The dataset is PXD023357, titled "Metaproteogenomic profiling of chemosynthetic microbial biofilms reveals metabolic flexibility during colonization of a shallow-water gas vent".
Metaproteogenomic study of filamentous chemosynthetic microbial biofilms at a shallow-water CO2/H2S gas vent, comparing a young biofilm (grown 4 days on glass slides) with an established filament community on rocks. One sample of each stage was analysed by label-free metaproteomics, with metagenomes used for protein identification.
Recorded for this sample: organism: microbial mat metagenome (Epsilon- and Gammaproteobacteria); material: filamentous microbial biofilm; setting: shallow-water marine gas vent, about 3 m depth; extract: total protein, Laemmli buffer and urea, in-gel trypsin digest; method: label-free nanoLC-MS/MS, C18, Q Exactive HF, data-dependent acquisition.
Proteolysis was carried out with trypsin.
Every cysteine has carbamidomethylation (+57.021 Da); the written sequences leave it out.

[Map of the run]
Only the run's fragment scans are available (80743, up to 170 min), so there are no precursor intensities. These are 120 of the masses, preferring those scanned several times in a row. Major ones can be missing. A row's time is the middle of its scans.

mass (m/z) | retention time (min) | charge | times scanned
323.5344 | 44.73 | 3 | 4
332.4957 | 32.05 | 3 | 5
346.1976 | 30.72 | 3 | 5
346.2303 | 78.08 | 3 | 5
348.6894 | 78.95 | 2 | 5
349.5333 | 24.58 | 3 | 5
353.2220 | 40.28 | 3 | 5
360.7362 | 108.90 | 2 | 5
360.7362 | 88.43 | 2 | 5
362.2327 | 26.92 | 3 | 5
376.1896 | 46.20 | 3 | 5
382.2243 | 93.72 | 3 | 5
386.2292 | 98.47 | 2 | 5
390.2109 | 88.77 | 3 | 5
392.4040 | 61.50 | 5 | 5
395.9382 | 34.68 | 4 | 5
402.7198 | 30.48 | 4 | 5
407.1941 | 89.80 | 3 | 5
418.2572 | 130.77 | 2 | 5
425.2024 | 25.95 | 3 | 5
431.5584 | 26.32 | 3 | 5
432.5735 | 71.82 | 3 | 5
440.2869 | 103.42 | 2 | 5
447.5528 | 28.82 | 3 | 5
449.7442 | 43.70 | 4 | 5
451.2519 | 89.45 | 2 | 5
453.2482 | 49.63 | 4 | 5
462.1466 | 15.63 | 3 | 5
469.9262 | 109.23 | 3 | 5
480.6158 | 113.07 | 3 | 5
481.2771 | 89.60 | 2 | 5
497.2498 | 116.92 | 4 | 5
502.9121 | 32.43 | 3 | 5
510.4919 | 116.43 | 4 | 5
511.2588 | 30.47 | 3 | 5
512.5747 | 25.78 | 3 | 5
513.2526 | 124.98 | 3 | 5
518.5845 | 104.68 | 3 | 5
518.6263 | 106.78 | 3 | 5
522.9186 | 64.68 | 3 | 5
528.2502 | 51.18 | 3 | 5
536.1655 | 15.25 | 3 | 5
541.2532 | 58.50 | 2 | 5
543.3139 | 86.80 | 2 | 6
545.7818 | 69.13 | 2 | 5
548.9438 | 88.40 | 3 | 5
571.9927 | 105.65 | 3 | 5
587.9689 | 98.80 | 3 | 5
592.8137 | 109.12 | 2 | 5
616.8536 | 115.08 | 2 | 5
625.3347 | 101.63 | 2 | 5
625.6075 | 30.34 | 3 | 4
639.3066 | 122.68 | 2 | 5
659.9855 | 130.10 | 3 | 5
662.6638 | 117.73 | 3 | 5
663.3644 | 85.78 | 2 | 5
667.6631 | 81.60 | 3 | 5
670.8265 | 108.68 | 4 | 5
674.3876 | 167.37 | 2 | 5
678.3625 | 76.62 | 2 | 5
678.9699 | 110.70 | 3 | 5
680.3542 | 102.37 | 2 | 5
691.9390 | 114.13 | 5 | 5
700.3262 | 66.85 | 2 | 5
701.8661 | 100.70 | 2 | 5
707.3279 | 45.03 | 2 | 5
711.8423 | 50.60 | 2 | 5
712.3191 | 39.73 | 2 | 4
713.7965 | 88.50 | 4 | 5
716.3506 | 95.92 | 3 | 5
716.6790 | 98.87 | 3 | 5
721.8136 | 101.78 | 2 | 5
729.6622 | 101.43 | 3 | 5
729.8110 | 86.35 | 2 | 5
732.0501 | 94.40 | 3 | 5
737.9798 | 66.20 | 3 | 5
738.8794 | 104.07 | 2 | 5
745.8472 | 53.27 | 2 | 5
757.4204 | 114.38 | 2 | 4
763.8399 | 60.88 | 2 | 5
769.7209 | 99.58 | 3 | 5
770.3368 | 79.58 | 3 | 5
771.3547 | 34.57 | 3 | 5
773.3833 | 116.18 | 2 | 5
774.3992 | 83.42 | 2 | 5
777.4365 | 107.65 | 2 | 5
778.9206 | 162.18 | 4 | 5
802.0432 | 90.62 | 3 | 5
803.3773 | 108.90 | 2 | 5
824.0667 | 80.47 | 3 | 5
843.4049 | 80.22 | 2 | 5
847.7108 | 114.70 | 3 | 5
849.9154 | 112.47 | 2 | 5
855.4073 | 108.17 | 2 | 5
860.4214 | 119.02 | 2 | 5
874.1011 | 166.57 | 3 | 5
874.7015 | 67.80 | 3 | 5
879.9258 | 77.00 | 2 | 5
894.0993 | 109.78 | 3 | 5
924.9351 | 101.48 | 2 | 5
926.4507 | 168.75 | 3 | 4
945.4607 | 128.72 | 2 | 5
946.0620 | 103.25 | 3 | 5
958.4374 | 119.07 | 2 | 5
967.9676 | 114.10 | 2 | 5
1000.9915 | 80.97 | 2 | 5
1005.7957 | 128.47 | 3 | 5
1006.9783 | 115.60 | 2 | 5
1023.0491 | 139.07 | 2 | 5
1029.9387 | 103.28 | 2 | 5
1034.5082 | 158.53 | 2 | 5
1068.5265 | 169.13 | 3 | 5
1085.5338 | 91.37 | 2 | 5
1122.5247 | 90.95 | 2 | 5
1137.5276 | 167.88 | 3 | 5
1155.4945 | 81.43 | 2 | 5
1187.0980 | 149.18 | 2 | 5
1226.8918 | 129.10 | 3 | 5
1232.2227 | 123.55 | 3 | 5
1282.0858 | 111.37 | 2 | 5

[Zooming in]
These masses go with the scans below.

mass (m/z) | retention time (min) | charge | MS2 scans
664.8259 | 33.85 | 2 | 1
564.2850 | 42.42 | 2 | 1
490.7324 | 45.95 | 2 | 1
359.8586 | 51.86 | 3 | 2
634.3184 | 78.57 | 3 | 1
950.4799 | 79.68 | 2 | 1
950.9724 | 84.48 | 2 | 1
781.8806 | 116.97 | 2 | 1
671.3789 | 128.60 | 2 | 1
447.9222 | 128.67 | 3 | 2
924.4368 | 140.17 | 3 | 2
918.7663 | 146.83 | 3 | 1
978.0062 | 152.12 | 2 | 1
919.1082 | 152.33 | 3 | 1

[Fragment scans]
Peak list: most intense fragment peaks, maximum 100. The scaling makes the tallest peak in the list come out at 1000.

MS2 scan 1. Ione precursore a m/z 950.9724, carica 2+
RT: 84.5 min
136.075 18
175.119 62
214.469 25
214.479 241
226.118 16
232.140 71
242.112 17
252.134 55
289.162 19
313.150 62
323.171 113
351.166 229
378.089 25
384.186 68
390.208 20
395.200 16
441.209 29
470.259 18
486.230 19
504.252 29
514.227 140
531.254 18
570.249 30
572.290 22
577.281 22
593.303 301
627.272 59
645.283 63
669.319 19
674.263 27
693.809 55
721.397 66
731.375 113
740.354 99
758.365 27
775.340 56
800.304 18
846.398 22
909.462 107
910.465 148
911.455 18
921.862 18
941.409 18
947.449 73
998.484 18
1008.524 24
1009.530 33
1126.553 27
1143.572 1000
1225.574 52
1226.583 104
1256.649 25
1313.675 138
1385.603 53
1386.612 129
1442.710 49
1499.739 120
Sequence: SATAAGEGLPVTN[+0.9840]NINTGGR
Chance of being right: 95%
Fragment annotation: 175.119 = y1, 232.140 = y2, 289.162 = y3, 390.208 = y4, 504.252 = y5, 731.375 = y7, 846.398 = y8, 947.449 = y9, 1143.572 = y11, 572.290 = y11^2, 1256.649 = y12, 1313.675 = y13, 1442.710 = y14, 1499.739 = y15, 645.283 = b8, 758.365 = b9, 1126.553 = y11-NH3, 242.112 = b3-H2O, 313.150 = b4-H2O, 384.186 = b5-H2O, 441.209 = b6-H2O, 570.249 = b7-H2O, 627.272 = b8-H2O, 740.354 = b9-H2O

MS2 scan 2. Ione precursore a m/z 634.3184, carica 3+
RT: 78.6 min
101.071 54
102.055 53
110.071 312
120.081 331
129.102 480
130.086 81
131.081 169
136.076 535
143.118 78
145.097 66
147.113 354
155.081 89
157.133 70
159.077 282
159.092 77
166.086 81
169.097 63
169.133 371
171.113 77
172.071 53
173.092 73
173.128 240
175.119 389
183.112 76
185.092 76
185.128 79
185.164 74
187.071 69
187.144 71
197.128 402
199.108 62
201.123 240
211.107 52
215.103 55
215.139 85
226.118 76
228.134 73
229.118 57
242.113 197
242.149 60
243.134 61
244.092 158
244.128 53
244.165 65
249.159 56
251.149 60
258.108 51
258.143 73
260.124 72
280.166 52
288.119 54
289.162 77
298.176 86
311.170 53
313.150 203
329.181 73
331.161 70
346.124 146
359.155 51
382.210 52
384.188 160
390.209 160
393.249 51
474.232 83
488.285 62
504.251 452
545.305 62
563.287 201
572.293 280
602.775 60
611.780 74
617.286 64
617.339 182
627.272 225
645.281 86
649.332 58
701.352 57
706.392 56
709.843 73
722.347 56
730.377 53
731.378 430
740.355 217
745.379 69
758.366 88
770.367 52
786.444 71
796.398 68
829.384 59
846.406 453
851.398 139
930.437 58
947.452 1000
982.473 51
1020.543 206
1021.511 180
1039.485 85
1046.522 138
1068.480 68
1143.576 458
The same neutral mass as scan 1, in a different charge state, but 6 min earlier. Shared peaks include scan 1's y3, y4, y5, y7, y8, y9, y11 and y11^2.
Sequence: SATAAGEGLPVTN[+0.9840]NINTGGR
Chance of being right: 95%
Fragment annotation: 175.119 = y1, 289.162 = y3, 390.209 = y4, 504.251 = y5, 617.339 = y6, 731.378 = y7, 846.406 = y8, 947.452 = y9, 474.232 = y9^2, 1046.522 = y10, 1143.576 = y11, 572.293 = y11^2, 159.077 = b2, 260.124 = b3, 331.161 = b4, 645.281 = b8, 758.366 = b9, 829.384 = y8-NH3, 563.287 = y11-H2O^2, 242.113 = b3-H2O, 313.150 = b4-H2O, 384.188 = b5-H2O, 627.272 = b8-H2O, 740.355 = b9-H2O, 131.081 = a2, 617.286 = a8, 730.377 = a9, 143.118 = GL-CO internal, 145.097 = AT-CO internal, 155.081 = AT-H2O internal, 169.133 = PV-CO internal, 171.113 = GL internal, 173.092 = AT internal, 173.128 = VT-CO internal, 183.112 = VT-H2O internal, 187.071 = GE internal, 197.128 = PV internal, 201.123 = VT internal, 226.118 = ATA-H2O internal, 228.134 = NI internal, 244.092 = GEG internal, 244.128 = ATA internal, 258.108 = AGE internal, 280.166 = PVT-H2O internal, 298.176 = PVT internal, 311.170 = INT-H2O internal, 329.181 = INT internal, 102.055 = imm(E)

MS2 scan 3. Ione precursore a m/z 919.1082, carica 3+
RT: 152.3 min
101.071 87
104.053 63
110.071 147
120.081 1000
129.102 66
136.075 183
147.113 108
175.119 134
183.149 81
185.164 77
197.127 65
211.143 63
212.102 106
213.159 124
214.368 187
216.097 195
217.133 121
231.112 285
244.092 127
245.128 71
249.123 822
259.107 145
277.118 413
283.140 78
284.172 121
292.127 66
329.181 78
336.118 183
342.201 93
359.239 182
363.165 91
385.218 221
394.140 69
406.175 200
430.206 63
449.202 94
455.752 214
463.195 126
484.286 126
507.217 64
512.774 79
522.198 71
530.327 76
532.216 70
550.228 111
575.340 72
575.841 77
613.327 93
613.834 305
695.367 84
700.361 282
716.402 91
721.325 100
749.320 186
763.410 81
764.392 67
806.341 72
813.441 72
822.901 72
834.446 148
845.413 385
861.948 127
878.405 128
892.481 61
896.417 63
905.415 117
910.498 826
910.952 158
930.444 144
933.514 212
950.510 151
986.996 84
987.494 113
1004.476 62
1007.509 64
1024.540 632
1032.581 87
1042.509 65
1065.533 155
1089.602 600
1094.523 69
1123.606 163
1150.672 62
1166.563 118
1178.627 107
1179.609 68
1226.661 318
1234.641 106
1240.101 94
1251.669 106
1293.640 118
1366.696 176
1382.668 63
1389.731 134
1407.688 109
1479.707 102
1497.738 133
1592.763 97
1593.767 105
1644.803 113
Sequence: EFFGSSQLSQFMDQVNPLSEVTHK
Chance of being right: 99%
Fragment annotation: 147.113 = y1, 284.172 = y2, 385.218 = y3, 484.286 = y4, 613.327 = y5, 700.361 = y6, 813.441 = y7, 910.498 = y8, 455.752 = y8^2, 1024.540 = y9, 512.774 = y9^2, 1123.606 = y10, 1251.669 = y11, 1366.696 = y12, 1497.738 = y13, 1644.803 = y14, 822.901 = y14^2, 930.444 = y16^2, 986.996 = y17^2, 1094.523 = y19^2, 1166.563 = y21^2, 1240.101 = y22^2, 277.118 = b2, 896.417 = b8, 129.102 = y1-H2O, 892.481 = y8-H2O, 1007.509 = y9-NH3, 1234.641 = y11-NH3, 1479.707 = y13-H2O, 1042.509 = y18-NH3^2, 259.107 = b2-H2O, 406.175 = b3-H2O, 463.195 = b4-H2O, 550.228 = b5-H2O, 878.405 = b8-H2O, 249.123 = a2, 183.149 = PL-CO internal, 211.143 = PL internal, 212.102 = NP internal, 216.097 = SQ internal, 244.092 = DQ internal, 292.127 = FGS internal, 329.181 = SQL internal, 363.165 = SQF internal, 394.140 = FMD internal, 522.198 = QFMD internal, 101.071 = imm(Q), 104.053 = imm(M), 110.071 = imm(H), 120.081 = imm(F), 987.494 = y17^2 iso1

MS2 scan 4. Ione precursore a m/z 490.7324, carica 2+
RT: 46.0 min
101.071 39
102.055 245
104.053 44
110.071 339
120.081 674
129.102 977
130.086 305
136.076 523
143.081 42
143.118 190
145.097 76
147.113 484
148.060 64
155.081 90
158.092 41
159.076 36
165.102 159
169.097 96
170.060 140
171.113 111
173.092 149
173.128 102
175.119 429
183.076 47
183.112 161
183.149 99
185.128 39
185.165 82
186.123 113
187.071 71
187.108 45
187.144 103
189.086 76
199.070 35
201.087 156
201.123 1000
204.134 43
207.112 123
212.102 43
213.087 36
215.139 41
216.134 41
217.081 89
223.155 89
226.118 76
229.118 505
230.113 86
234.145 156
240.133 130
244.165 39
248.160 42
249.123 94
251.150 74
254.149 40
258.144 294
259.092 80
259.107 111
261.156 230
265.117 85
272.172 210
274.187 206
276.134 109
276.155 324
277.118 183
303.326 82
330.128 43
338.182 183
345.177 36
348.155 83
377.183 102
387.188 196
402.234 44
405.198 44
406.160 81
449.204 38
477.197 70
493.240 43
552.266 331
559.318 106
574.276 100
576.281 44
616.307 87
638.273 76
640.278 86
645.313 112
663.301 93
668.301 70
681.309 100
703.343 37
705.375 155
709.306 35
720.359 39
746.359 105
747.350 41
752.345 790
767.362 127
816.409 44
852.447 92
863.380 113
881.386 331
Sequence: not identified

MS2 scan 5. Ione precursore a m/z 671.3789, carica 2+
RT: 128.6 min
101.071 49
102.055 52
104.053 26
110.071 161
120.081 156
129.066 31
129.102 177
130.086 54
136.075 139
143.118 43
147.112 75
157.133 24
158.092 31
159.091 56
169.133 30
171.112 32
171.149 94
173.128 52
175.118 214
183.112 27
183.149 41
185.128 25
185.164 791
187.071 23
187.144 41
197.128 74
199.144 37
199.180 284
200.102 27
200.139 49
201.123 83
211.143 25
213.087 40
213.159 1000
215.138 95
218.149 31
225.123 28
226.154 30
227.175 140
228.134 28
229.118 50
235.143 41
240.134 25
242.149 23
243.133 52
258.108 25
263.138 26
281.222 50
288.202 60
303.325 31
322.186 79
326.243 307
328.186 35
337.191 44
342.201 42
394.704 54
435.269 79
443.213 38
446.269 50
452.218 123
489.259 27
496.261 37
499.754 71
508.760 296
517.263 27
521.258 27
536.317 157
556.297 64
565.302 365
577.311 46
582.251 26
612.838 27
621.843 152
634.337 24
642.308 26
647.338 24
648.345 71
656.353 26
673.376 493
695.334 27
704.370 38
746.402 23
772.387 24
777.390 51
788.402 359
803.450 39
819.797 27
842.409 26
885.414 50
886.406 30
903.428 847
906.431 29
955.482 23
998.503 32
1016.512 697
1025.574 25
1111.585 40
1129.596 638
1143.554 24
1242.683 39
Sequence: VLLIDDHTLFR
Chance of being right: 99%
Fragment annotation: 175.118 = y1, 322.186 = y2, 435.269 = y3, 536.317 = y4, 673.376 = y5, 337.191 = y5^2, 788.402 = y6, 394.704 = y6^2, 903.428 = y7, 452.218 = y7^2, 1016.512 = y8, 508.760 = y8^2, 1129.596 = y9, 565.302 = y9^2, 1242.683 = y10, 621.843 = y10^2, 213.159 = b2, 326.243 = b3, 158.092 = y1-NH3, 656.353 = y5-NH3, 328.186 = y5-H2O^2, 885.414 = y7-H2O, 886.406 = y7-NH3, 443.213 = y7-H2O^2, 998.503 = y8-H2O, 499.754 = y8-H2O^2, 1111.585 = y9-H2O, 556.297 = y9-H2O^2, 612.838 = y10-H2O^2, 185.164 = a2, 187.144 = TL-CO internal, 197.128 = TL-H2O internal, 199.180 = LL-CO internal, 201.123 = ID-CO internal, 215.138 = TL internal, 227.175 = LL internal, 229.118 = ID internal, 342.201 = LID internal, 110.071 = imm(H), 120.081 = imm(F)

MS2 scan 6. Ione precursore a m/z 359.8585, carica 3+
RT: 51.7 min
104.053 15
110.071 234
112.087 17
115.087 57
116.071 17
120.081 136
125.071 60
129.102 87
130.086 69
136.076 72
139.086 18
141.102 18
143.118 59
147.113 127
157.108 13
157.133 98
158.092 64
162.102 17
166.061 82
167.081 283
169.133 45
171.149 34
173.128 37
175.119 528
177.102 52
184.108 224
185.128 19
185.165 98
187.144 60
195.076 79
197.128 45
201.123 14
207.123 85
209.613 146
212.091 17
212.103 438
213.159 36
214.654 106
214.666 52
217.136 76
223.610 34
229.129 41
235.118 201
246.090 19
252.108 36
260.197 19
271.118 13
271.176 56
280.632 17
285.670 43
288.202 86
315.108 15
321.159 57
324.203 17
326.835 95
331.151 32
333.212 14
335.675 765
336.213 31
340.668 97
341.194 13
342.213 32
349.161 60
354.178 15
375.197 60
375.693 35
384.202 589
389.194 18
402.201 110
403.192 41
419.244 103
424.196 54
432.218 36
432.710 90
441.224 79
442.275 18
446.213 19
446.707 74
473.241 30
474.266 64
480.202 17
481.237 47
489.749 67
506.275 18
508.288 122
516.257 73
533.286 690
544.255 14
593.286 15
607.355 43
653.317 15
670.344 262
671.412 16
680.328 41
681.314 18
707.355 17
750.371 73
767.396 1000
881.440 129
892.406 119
Sequence: VPNPHNMIR
Chance of being right: 99%
Fragment annotation: 175.119 = y1, 288.202 = y2, 419.244 = y3, 533.286 = y4, 670.344 = y5, 335.675 = y5^2, 767.396 = y6, 384.202 = y6^2, 881.440 = y7, 441.224 = y7^2, 489.749 = y8^2, 326.835 = y8^3, 197.128 = b2, 157.108 = y1-H2O, 158.092 = y1-NH3, 271.176 = y2-NH3, 516.257 = y4-NH3, 653.317 = y5-NH3, 750.371 = y6-NH3, 375.693 = y6-NH3^2, 432.710 = y7-NH3^2, 481.237 = y8-NH3^2, 321.159 = b6-H2O^2, 169.133 = a2, 184.108 = PN-CO internal, 207.123 = PH-CO internal, 212.103 = PN internal, 235.118 = PH internal, 246.090 = NM internal, 252.108 = HN internal, 349.161 = NPH internal, 446.213 = PNPH internal, 480.202 = PHNM internal, 593.286 = PHNMI internal, 104.053 = imm(M), 110.071 = imm(H), 112.087 = imm(R-NH3)

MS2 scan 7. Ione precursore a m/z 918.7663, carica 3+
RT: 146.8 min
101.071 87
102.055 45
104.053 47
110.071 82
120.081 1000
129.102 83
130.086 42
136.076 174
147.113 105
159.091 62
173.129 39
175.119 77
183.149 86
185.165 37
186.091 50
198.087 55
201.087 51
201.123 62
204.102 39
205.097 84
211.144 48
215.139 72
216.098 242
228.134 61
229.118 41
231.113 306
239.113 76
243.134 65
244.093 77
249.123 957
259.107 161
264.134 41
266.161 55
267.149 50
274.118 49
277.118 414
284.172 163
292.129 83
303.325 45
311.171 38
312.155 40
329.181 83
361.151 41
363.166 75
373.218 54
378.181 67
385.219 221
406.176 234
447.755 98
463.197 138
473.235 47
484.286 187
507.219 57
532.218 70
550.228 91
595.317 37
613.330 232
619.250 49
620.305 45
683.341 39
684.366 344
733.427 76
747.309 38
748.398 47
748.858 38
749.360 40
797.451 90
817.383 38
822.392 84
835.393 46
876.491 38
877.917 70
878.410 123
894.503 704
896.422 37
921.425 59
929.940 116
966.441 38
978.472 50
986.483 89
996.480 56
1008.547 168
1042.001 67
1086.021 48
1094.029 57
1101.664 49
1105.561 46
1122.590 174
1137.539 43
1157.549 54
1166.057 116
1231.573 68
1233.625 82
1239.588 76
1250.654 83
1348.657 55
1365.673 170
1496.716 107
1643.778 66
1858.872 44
Compared with scan 3, this peptide measures about 1.03 Da lighter. The peaks in common include scan 3's b2, b8, y1, y2, y3, y4 and y5. Moved by the same mass, divided by the ion's charge: that scan's y11 to 1250.654, y12 to 1365.673, y13 to 1496.716, y14 to 1643.778, y14^2 to 822.392.
Sequence: EFFGSSQLSQFMDQ[-17.0265]VNP[+15.9949]LSEVTHK
Chance of being right: 75%
Fragment annotation: 147.113 = y1, 284.172 = y2, 385.219 = y3, 484.286 = y4, 613.330 = y5, 1250.654 = y11, 1365.673 = y12, 683.341 = y12^2, 1496.716 = y13, 748.858 = y13^2, 1643.778 = y14, 822.392 = y14^2, 1858.872 = y16, 929.940 = y16^2, 986.483 = y17^2, 1094.029 = y19^2, 1137.539 = y20^2, 1166.057 = y21^2, 1239.588 = y22^2, 277.118 = b2, 896.422 = b8, 129.102 = y1-H2O, 130.086 = y1-NH3, 266.161 = y2-H2O, 267.149 = y2-NH3, 595.317 = y5-H2O, 1122.590 = y10-NH3, 1233.625 = y11-NH3, 1348.657 = y12-NH3, 877.917 = y15-NH3^2, 921.425 = y16-NH3^2, 1042.001 = y18-NH3^2, 1157.549 = y21-NH3^2, 259.107 = b2-H2O, 406.176 = b3-H2O, 463.197 = b4-H2O, 550.228 = b5-H2O, 878.410 = b8-H2O, 102.055 = a1, 249.123 = a2, 173.129 = LS-CO internal, 198.087 = SQ-H2O internal, 201.123 = LS internal, 205.097 = FG internal, 216.098 = SQ internal, 229.118 = EV internal, 239.113 = TH internal, 274.118 = FGS-H2O internal, 292.129 = FGS internal, 311.171 = SQL-H2O internal, 329.181 = SQL internal, 363.166 = SQF internal, 101.071 = imm(Q), 104.053 = imm(M), 110.071 = imm(H), 120.081 = imm(F), 749.360 = y13^2 iso1

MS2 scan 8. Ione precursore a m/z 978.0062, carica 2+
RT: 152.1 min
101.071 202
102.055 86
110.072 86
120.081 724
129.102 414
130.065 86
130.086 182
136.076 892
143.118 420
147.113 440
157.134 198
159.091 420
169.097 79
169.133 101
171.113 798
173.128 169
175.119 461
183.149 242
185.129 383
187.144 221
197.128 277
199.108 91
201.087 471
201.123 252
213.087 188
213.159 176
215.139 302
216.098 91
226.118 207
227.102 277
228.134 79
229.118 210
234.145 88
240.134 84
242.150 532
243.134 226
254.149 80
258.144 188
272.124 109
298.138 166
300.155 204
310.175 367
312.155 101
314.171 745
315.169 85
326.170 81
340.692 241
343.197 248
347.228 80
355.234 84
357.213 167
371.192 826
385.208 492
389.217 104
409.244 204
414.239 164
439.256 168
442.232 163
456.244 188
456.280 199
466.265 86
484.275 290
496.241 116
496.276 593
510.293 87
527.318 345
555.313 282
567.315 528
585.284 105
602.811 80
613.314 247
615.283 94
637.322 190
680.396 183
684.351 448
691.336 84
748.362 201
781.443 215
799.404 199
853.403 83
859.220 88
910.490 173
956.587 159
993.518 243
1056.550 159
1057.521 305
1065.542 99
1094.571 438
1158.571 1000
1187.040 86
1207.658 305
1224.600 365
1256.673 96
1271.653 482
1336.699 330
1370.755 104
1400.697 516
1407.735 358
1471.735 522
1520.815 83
Sequence: AVAELSEITMETIASVYK
Chance of being right: 99%
Fragment annotation: 147.113 = y1, 310.175 = y2, 409.244 = y3, 496.276 = y4, 567.315 = y5, 680.396 = y6, 781.443 = y7, 910.490 = y8, 1471.735 = y13, 171.113 = b2, 242.150 = b3, 371.192 = b4, 484.275 = b5, 129.102 = y1-H2O, 130.086 = y1-NH3, 466.265 = b5-H2O, 143.118 = a2, 343.197 = a4, 456.280 = a5, 240.134 = ASV-H2O internal, 258.144 = ASV internal, 300.155 = VAE internal, 314.171 = AEL internal, 102.055 = imm(E), 136.076 = imm(Y)

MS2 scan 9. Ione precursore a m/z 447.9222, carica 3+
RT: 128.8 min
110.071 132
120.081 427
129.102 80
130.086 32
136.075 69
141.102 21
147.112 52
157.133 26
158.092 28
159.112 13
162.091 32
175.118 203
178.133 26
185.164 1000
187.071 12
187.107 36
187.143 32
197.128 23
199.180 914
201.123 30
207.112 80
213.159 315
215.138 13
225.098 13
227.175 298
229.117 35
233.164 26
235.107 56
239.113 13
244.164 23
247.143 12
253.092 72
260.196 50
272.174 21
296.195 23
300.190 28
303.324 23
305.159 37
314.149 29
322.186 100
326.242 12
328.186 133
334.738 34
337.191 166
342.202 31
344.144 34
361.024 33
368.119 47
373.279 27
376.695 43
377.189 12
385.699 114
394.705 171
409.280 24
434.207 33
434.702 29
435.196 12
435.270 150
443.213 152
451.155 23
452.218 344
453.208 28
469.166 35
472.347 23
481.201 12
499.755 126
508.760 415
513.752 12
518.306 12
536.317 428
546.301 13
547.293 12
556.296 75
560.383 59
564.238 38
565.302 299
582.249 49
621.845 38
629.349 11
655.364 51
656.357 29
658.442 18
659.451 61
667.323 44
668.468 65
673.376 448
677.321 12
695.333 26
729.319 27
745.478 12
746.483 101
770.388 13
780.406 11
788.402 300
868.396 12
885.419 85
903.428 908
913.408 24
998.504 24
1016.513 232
The same neutral mass as scan 5, at another charge and at about the same time. Recurring here: scan 5's y6, y6^2, y7, y7^2, y8, y8^2, y9^2 and y10^2.
Sequence: VLLIDDHTLFR
Chance of being right: 99%
Fragment annotation: 175.118 = y1, 322.186 = y2, 435.270 = y3, 536.317 = y4, 673.376 = y5, 337.191 = y5^2, 788.402 = y6, 394.705 = y6^2, 903.428 = y7, 452.218 = y7^2, 1016.513 = y8, 508.760 = y8^2, 565.302 = y9^2, 621.845 = y10^2, 213.159 = b2, 326.242 = b3, 158.092 = y1-NH3, 305.159 = y2-NH3, 518.306 = y4-H2O, 655.364 = y5-H2O, 328.186 = y5-H2O^2, 770.388 = y6-H2O, 385.699 = y6-H2O^2, 885.419 = y7-H2O, 443.213 = y7-H2O^2, 998.504 = y8-H2O, 499.755 = y8-H2O^2, 556.296 = y9-H2O^2, 185.164 = a2, 187.143 = TL-CO internal, 197.128 = TL-H2O internal, 199.180 = LL-CO internal, 201.123 = ID-CO internal, 215.138 = TL internal, 225.098 = DH-CO internal, 227.175 = LL internal, 229.117 = ID internal, 239.113 = HT internal, 253.092 = DH internal, 342.202 = LID internal, 344.144 = IDD internal, 368.119 = DDH internal, 469.166 = DDHT internal, 481.201 = IDDH internal, 110.071 = imm(H), 120.081 = imm(F)

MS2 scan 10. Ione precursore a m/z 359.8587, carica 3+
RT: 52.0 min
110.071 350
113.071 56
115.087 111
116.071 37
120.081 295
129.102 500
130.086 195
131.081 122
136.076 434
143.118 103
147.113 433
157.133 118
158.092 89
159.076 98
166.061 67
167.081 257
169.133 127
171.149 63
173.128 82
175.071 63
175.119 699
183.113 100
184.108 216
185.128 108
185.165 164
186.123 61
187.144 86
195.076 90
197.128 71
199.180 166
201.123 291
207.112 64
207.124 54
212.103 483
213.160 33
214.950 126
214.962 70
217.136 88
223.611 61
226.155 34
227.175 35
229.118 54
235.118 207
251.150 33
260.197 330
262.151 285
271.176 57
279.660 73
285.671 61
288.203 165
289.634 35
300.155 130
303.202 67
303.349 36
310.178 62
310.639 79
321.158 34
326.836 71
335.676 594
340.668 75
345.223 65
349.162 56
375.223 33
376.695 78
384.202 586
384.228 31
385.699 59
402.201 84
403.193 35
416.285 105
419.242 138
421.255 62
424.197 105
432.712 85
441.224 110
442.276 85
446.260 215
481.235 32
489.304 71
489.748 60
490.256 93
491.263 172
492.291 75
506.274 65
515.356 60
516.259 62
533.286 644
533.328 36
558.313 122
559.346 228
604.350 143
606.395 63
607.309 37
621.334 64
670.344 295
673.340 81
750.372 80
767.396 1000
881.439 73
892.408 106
Same precursor as scan 6 and at about the same time. Recurring here: scan 6's y5, y5^2, y6, y6^2, y7, y7^2, y8^2 and y8^3.
Sequence: VPNPHNMIR
Chance of being right: 99%
Fragment annotation: 175.119 = y1, 288.203 = y2, 419.242 = y3, 533.286 = y4, 670.344 = y5, 335.676 = y5^2, 767.396 = y6, 384.202 = y6^2, 881.439 = y7, 441.224 = y7^2, 489.748 = y8^2, 326.836 = y8^3, 197.128 = b2, 158.092 = y1-NH3, 271.176 = y2-NH3, 516.259 = y4-NH3, 750.372 = y6-NH3, 432.712 = y7-NH3^2, 481.235 = y8-NH3^2, 321.158 = b6-H2O^2, 169.133 = a2, 349.162 = NPH internal, 110.071 = imm(H)

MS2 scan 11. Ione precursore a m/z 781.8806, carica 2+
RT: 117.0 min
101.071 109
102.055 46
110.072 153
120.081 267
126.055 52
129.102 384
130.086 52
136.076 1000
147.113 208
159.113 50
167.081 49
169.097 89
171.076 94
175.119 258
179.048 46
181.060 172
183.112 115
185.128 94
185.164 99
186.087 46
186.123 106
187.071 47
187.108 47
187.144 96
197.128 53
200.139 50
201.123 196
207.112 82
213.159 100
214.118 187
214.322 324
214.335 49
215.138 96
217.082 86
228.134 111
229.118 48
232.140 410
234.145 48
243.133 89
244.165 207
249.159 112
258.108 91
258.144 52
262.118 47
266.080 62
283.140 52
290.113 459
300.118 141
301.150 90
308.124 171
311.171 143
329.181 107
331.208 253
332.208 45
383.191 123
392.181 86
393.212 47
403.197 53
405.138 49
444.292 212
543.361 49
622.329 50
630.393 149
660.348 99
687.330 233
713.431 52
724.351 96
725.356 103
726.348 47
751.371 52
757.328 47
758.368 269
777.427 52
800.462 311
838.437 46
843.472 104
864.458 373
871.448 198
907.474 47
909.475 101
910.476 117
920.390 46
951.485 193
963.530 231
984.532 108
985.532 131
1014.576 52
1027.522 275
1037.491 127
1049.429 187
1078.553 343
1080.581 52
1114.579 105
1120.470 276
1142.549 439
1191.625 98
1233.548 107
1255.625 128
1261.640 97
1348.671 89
Sequence: GSYLDYSM[+15.9949]SVIVGR
Chance of being right: 99%
Fragment annotation: 175.119 = y1, 232.140 = y2, 331.208 = y3, 444.292 = y4, 543.361 = y5, 630.393 = y6, 777.427 = y7, 864.458 = y8, 1027.522 = y9, 1142.549 = y10, 1255.625 = y11, 308.124 = b3, 713.431 = y7-CH4SO, 800.462 = y8-CH4SO, 963.530 = y9-CH4SO, 1078.553 = y10-CH4SO, 290.113 = b3-H2O, 403.197 = b4-H2O, 392.181 = YLD internal, 136.076 = imm(Y)

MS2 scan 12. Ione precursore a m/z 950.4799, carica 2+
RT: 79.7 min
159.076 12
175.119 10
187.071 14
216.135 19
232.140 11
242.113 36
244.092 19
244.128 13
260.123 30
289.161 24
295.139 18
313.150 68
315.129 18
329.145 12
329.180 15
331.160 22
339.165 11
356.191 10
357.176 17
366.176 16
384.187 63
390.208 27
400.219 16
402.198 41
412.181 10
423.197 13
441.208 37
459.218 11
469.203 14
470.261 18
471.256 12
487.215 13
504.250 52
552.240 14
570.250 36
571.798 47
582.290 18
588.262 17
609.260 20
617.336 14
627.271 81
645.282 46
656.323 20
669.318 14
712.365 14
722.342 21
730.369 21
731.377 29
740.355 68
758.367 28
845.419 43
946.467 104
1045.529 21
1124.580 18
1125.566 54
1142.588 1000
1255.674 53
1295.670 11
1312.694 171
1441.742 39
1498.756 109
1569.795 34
Against scan 1, this peptide measures about 0.98 Da lighter. Recurring here: that scan's b8, b9, y1, y2, y3, y4, y5 and y7. Moved by the same mass, divided by the ion's charge: scan 1's y8 to 845.419, y9 to 946.467, y11 to 1142.588, y11^2 to 571.798, y12 to 1255.674.
Sequence: SATAAGEGLPVTNNINTGGR
Chance of being right: 99%
Fragment annotation: 175.119 = y1, 232.140 = y2, 289.161 = y3, 390.208 = y4, 504.250 = y5, 617.336 = y6, 731.377 = y7, 845.419 = y8, 946.467 = y9, 1045.529 = y10, 1142.588 = y11, 571.798 = y11^2, 1255.674 = y12, 1312.694 = y13, 1441.742 = y14, 1498.756 = y15, 1569.795 = y16, 159.076 = b2, 260.123 = b3, 331.160 = b4, 402.198 = b5, 459.218 = b6, 588.262 = b7, 645.282 = b8, 758.367 = b9, 1124.580 = y11-H2O, 1125.566 = y11-NH3, 1295.670 = y13-NH3, 712.365 = y14-H2O^2, 242.113 = b3-H2O, 313.150 = b4-H2O, 384.187 = b5-H2O, 441.208 = b6-H2O, 570.250 = b7-H2O, 627.271 = b8-H2O, 740.355 = b9-H2O, 730.369 = a9, 187.071 = GE internal, 244.092 = GEG internal, 244.128 = ATA internal, 315.129 = AGEG internal, 329.145 = AAGE internal, 329.180 = INT internal, 357.176 = GEGL internal

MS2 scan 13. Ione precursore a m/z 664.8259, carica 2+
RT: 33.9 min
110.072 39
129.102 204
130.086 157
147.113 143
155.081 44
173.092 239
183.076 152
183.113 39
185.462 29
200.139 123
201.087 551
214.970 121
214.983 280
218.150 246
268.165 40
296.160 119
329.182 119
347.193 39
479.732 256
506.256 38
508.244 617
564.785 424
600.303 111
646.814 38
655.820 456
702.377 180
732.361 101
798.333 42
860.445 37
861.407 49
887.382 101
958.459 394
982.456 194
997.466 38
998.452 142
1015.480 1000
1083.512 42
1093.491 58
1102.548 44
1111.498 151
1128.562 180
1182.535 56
Sequence: EAIGPENRDEAK
Chance of being right: 99%
Fragment annotation: 147.113 = y1, 218.150 = y2, 347.193 = y3, 732.361 = y6, 861.407 = y7, 958.459 = y8, 479.732 = y8^2, 1015.480 = y9, 508.244 = y9^2, 1128.562 = y10, 564.785 = y10^2, 600.303 = y11^2, 201.087 = b2, 982.456 = b9, 1111.498 = b10, 1182.535 = b11, 129.102 = y1-H2O, 130.086 = y1-NH3, 200.139 = y2-H2O, 329.182 = y3-H2O, 997.466 = y9-H2O, 998.452 = y9-NH3, 183.076 = b2-H2O, 296.160 = b3-H2O, 1093.491 = b10-H2O, 173.092 = a2, 1083.512 = a10, 655.820 = parent-H2O^2, 155.081 = GP internal, 268.165 = IGP internal

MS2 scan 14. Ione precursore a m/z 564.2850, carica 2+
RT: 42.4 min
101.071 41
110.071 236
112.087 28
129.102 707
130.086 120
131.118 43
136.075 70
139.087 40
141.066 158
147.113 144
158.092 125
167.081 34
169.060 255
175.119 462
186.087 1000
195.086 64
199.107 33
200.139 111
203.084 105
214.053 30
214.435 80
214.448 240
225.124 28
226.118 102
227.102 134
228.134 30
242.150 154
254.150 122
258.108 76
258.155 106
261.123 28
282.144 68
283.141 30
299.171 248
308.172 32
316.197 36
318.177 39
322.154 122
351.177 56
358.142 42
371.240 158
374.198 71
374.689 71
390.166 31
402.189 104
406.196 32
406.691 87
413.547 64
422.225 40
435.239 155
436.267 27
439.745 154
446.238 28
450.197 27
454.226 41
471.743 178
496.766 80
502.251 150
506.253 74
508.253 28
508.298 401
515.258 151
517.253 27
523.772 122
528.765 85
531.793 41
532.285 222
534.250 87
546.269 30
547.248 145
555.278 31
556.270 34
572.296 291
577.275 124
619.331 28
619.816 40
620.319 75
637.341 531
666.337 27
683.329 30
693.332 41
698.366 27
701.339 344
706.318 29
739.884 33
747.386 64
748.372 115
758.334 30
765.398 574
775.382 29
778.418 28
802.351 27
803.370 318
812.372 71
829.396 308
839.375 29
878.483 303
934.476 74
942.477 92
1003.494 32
Sequence: ANLQEHLM[+15.9949]R
Chance of being right: 99%
Fragment annotation: 175.119 = y1, 322.154 = y2, 435.239 = y3, 572.296 = y4, 701.339 = y5, 351.177 = y5^2, 829.396 = y6, 942.477 = y7, 471.743 = y7^2, 528.765 = y8^2, 186.087 = b2, 299.171 = b3, 556.270 = b5, 693.332 = b6, 258.155 = y2-CH4SO, 371.240 = y3-CH4SO, 508.298 = y4-CH4SO, 637.341 = y5-CH4SO, 683.329 = y5-H2O, 765.398 = y6-CH4SO, 812.372 = y6-NH3, 406.196 = y6-H2O^2, 406.691 = y6-NH3^2, 878.483 = y7-CH4SO, 439.745 = y7-CH4SO^2, 496.766 = y8-CH4SO^2, 169.060 = b2-NH3, 282.144 = b3-NH3, 158.092 = a2, 532.285 = parent-CH4SO^2, 555.278 = parent-H2O^2, 508.253 = LQEH internal, 101.071 = imm(Q), 110.071 = imm(H), 112.087 = imm(R-NH3)

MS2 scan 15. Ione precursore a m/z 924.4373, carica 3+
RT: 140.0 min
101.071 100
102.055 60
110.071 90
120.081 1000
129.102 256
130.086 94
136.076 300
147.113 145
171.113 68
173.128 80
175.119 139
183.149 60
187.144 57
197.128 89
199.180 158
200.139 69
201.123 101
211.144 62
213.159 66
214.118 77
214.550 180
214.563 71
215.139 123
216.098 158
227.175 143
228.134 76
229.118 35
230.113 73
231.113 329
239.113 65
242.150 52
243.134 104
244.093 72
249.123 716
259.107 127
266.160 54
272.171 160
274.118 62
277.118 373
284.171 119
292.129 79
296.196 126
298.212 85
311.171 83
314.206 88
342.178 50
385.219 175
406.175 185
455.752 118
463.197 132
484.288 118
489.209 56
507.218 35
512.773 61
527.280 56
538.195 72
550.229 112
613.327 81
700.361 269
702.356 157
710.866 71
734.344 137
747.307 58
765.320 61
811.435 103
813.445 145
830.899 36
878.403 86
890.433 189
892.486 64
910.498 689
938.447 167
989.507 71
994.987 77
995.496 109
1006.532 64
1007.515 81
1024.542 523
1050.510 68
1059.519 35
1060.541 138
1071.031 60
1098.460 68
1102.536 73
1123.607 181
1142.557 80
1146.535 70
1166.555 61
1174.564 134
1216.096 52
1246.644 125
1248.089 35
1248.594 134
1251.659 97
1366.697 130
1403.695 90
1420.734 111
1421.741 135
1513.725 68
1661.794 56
Compared with scan 3, the neutral mass is about 15.99 Da heavier. Shared peaks include that scan's y7, y8, y8^2, y9, y9^2, y10, y11 and y12. Shifted by that mass, divided by the ion's charge: scan 3's y13 to 1513.725, y14^2 to 830.899, y16^2 to 938.447, y17^2 to 994.987, y19^2 to 1102.536.
Sequence: EFFGSSQLSQFM[+15.9949]DQVNPLSEVTHK
Chance of being right: 99%
Fragment annotation: 147.113 = y1, 284.171 = y2, 385.219 = y3, 484.288 = y4, 613.327 = y5, 700.361 = y6, 813.445 = y7, 910.498 = y8, 455.752 = y8^2, 1024.542 = y9, 512.773 = y9^2, 1123.607 = y10, 1251.659 = y11, 1366.697 = y12, 1513.725 = y13, 830.899 = y14^2, 938.447 = y16^2, 994.987 = y17^2, 1102.536 = y19^2, 1174.564 = y21^2, 1248.089 = y22^2, 277.118 = b2, 129.102 = y1-H2O, 130.086 = y1-NH3, 266.160 = y2-H2O, 892.486 = y8-H2O, 1006.532 = y9-H2O, 1007.515 = y9-NH3, 1050.510 = y18-NH3^2, 1142.557 = y21-CH4SO^2, 1216.096 = y22-CH4SO^2, 259.107 = b2-H2O, 406.175 = b3-H2O, 463.197 = b4-H2O, 550.229 = b5-H2O, 765.320 = b7-H2O, 878.403 = b8-H2O, 102.055 = a1, 249.123 = a2, 173.128 = LS-CO internal, 183.149 = PL-CO internal, 200.139 = QV-CO internal, 201.123 = LS internal, 211.144 = PL internal, 214.118 = VN internal, 216.098 = SQ internal, 228.134 = QV internal, 229.118 = EV internal, 239.113 = TH internal, 242.150 = QL internal, 244.093 = DQ internal, 274.118 = FGS-H2O internal, 292.129 = FGS internal, 311.171 = VNP internal, 342.178 = QVN internal, 538.195 = QFM[+15.9949]D internal, 101.071 = imm(Q), 110.071 = imm(H), 120.081 = imm(F), 995.496 = y17^2 iso1

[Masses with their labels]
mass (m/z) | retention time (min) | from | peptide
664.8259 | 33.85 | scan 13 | EAIGPENRDEAK
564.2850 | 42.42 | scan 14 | ANLQEHLM[+15.9949]R
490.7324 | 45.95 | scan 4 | unknown
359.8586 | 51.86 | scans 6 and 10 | VPNPHNMIR
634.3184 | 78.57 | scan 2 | SATAAGEGLPVTN[+0.9840]NINTGGR
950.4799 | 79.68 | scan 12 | SATAAGEGLPVTNNINTGGR
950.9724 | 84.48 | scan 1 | SATAAGEGLPVTN[+0.9840]NINTGGR
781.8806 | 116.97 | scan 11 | GSYLDYSM[+15.9949]SVIVGR
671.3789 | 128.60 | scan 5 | VLLIDDHTLFR
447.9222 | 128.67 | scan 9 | VLLIDDHTLFR
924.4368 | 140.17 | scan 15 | EFFGSSQLSQFM[+15.9949]DQVNPLSEVTHK
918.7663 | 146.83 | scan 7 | EFFGSSQLSQFMDQ[-17.0265]VNP[+15.9949]LSEVTHK (uncertain)
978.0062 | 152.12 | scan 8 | AVAELSEITMETIASVYK
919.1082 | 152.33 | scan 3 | EFFGSSQLSQFMDQVNPLSEVTHK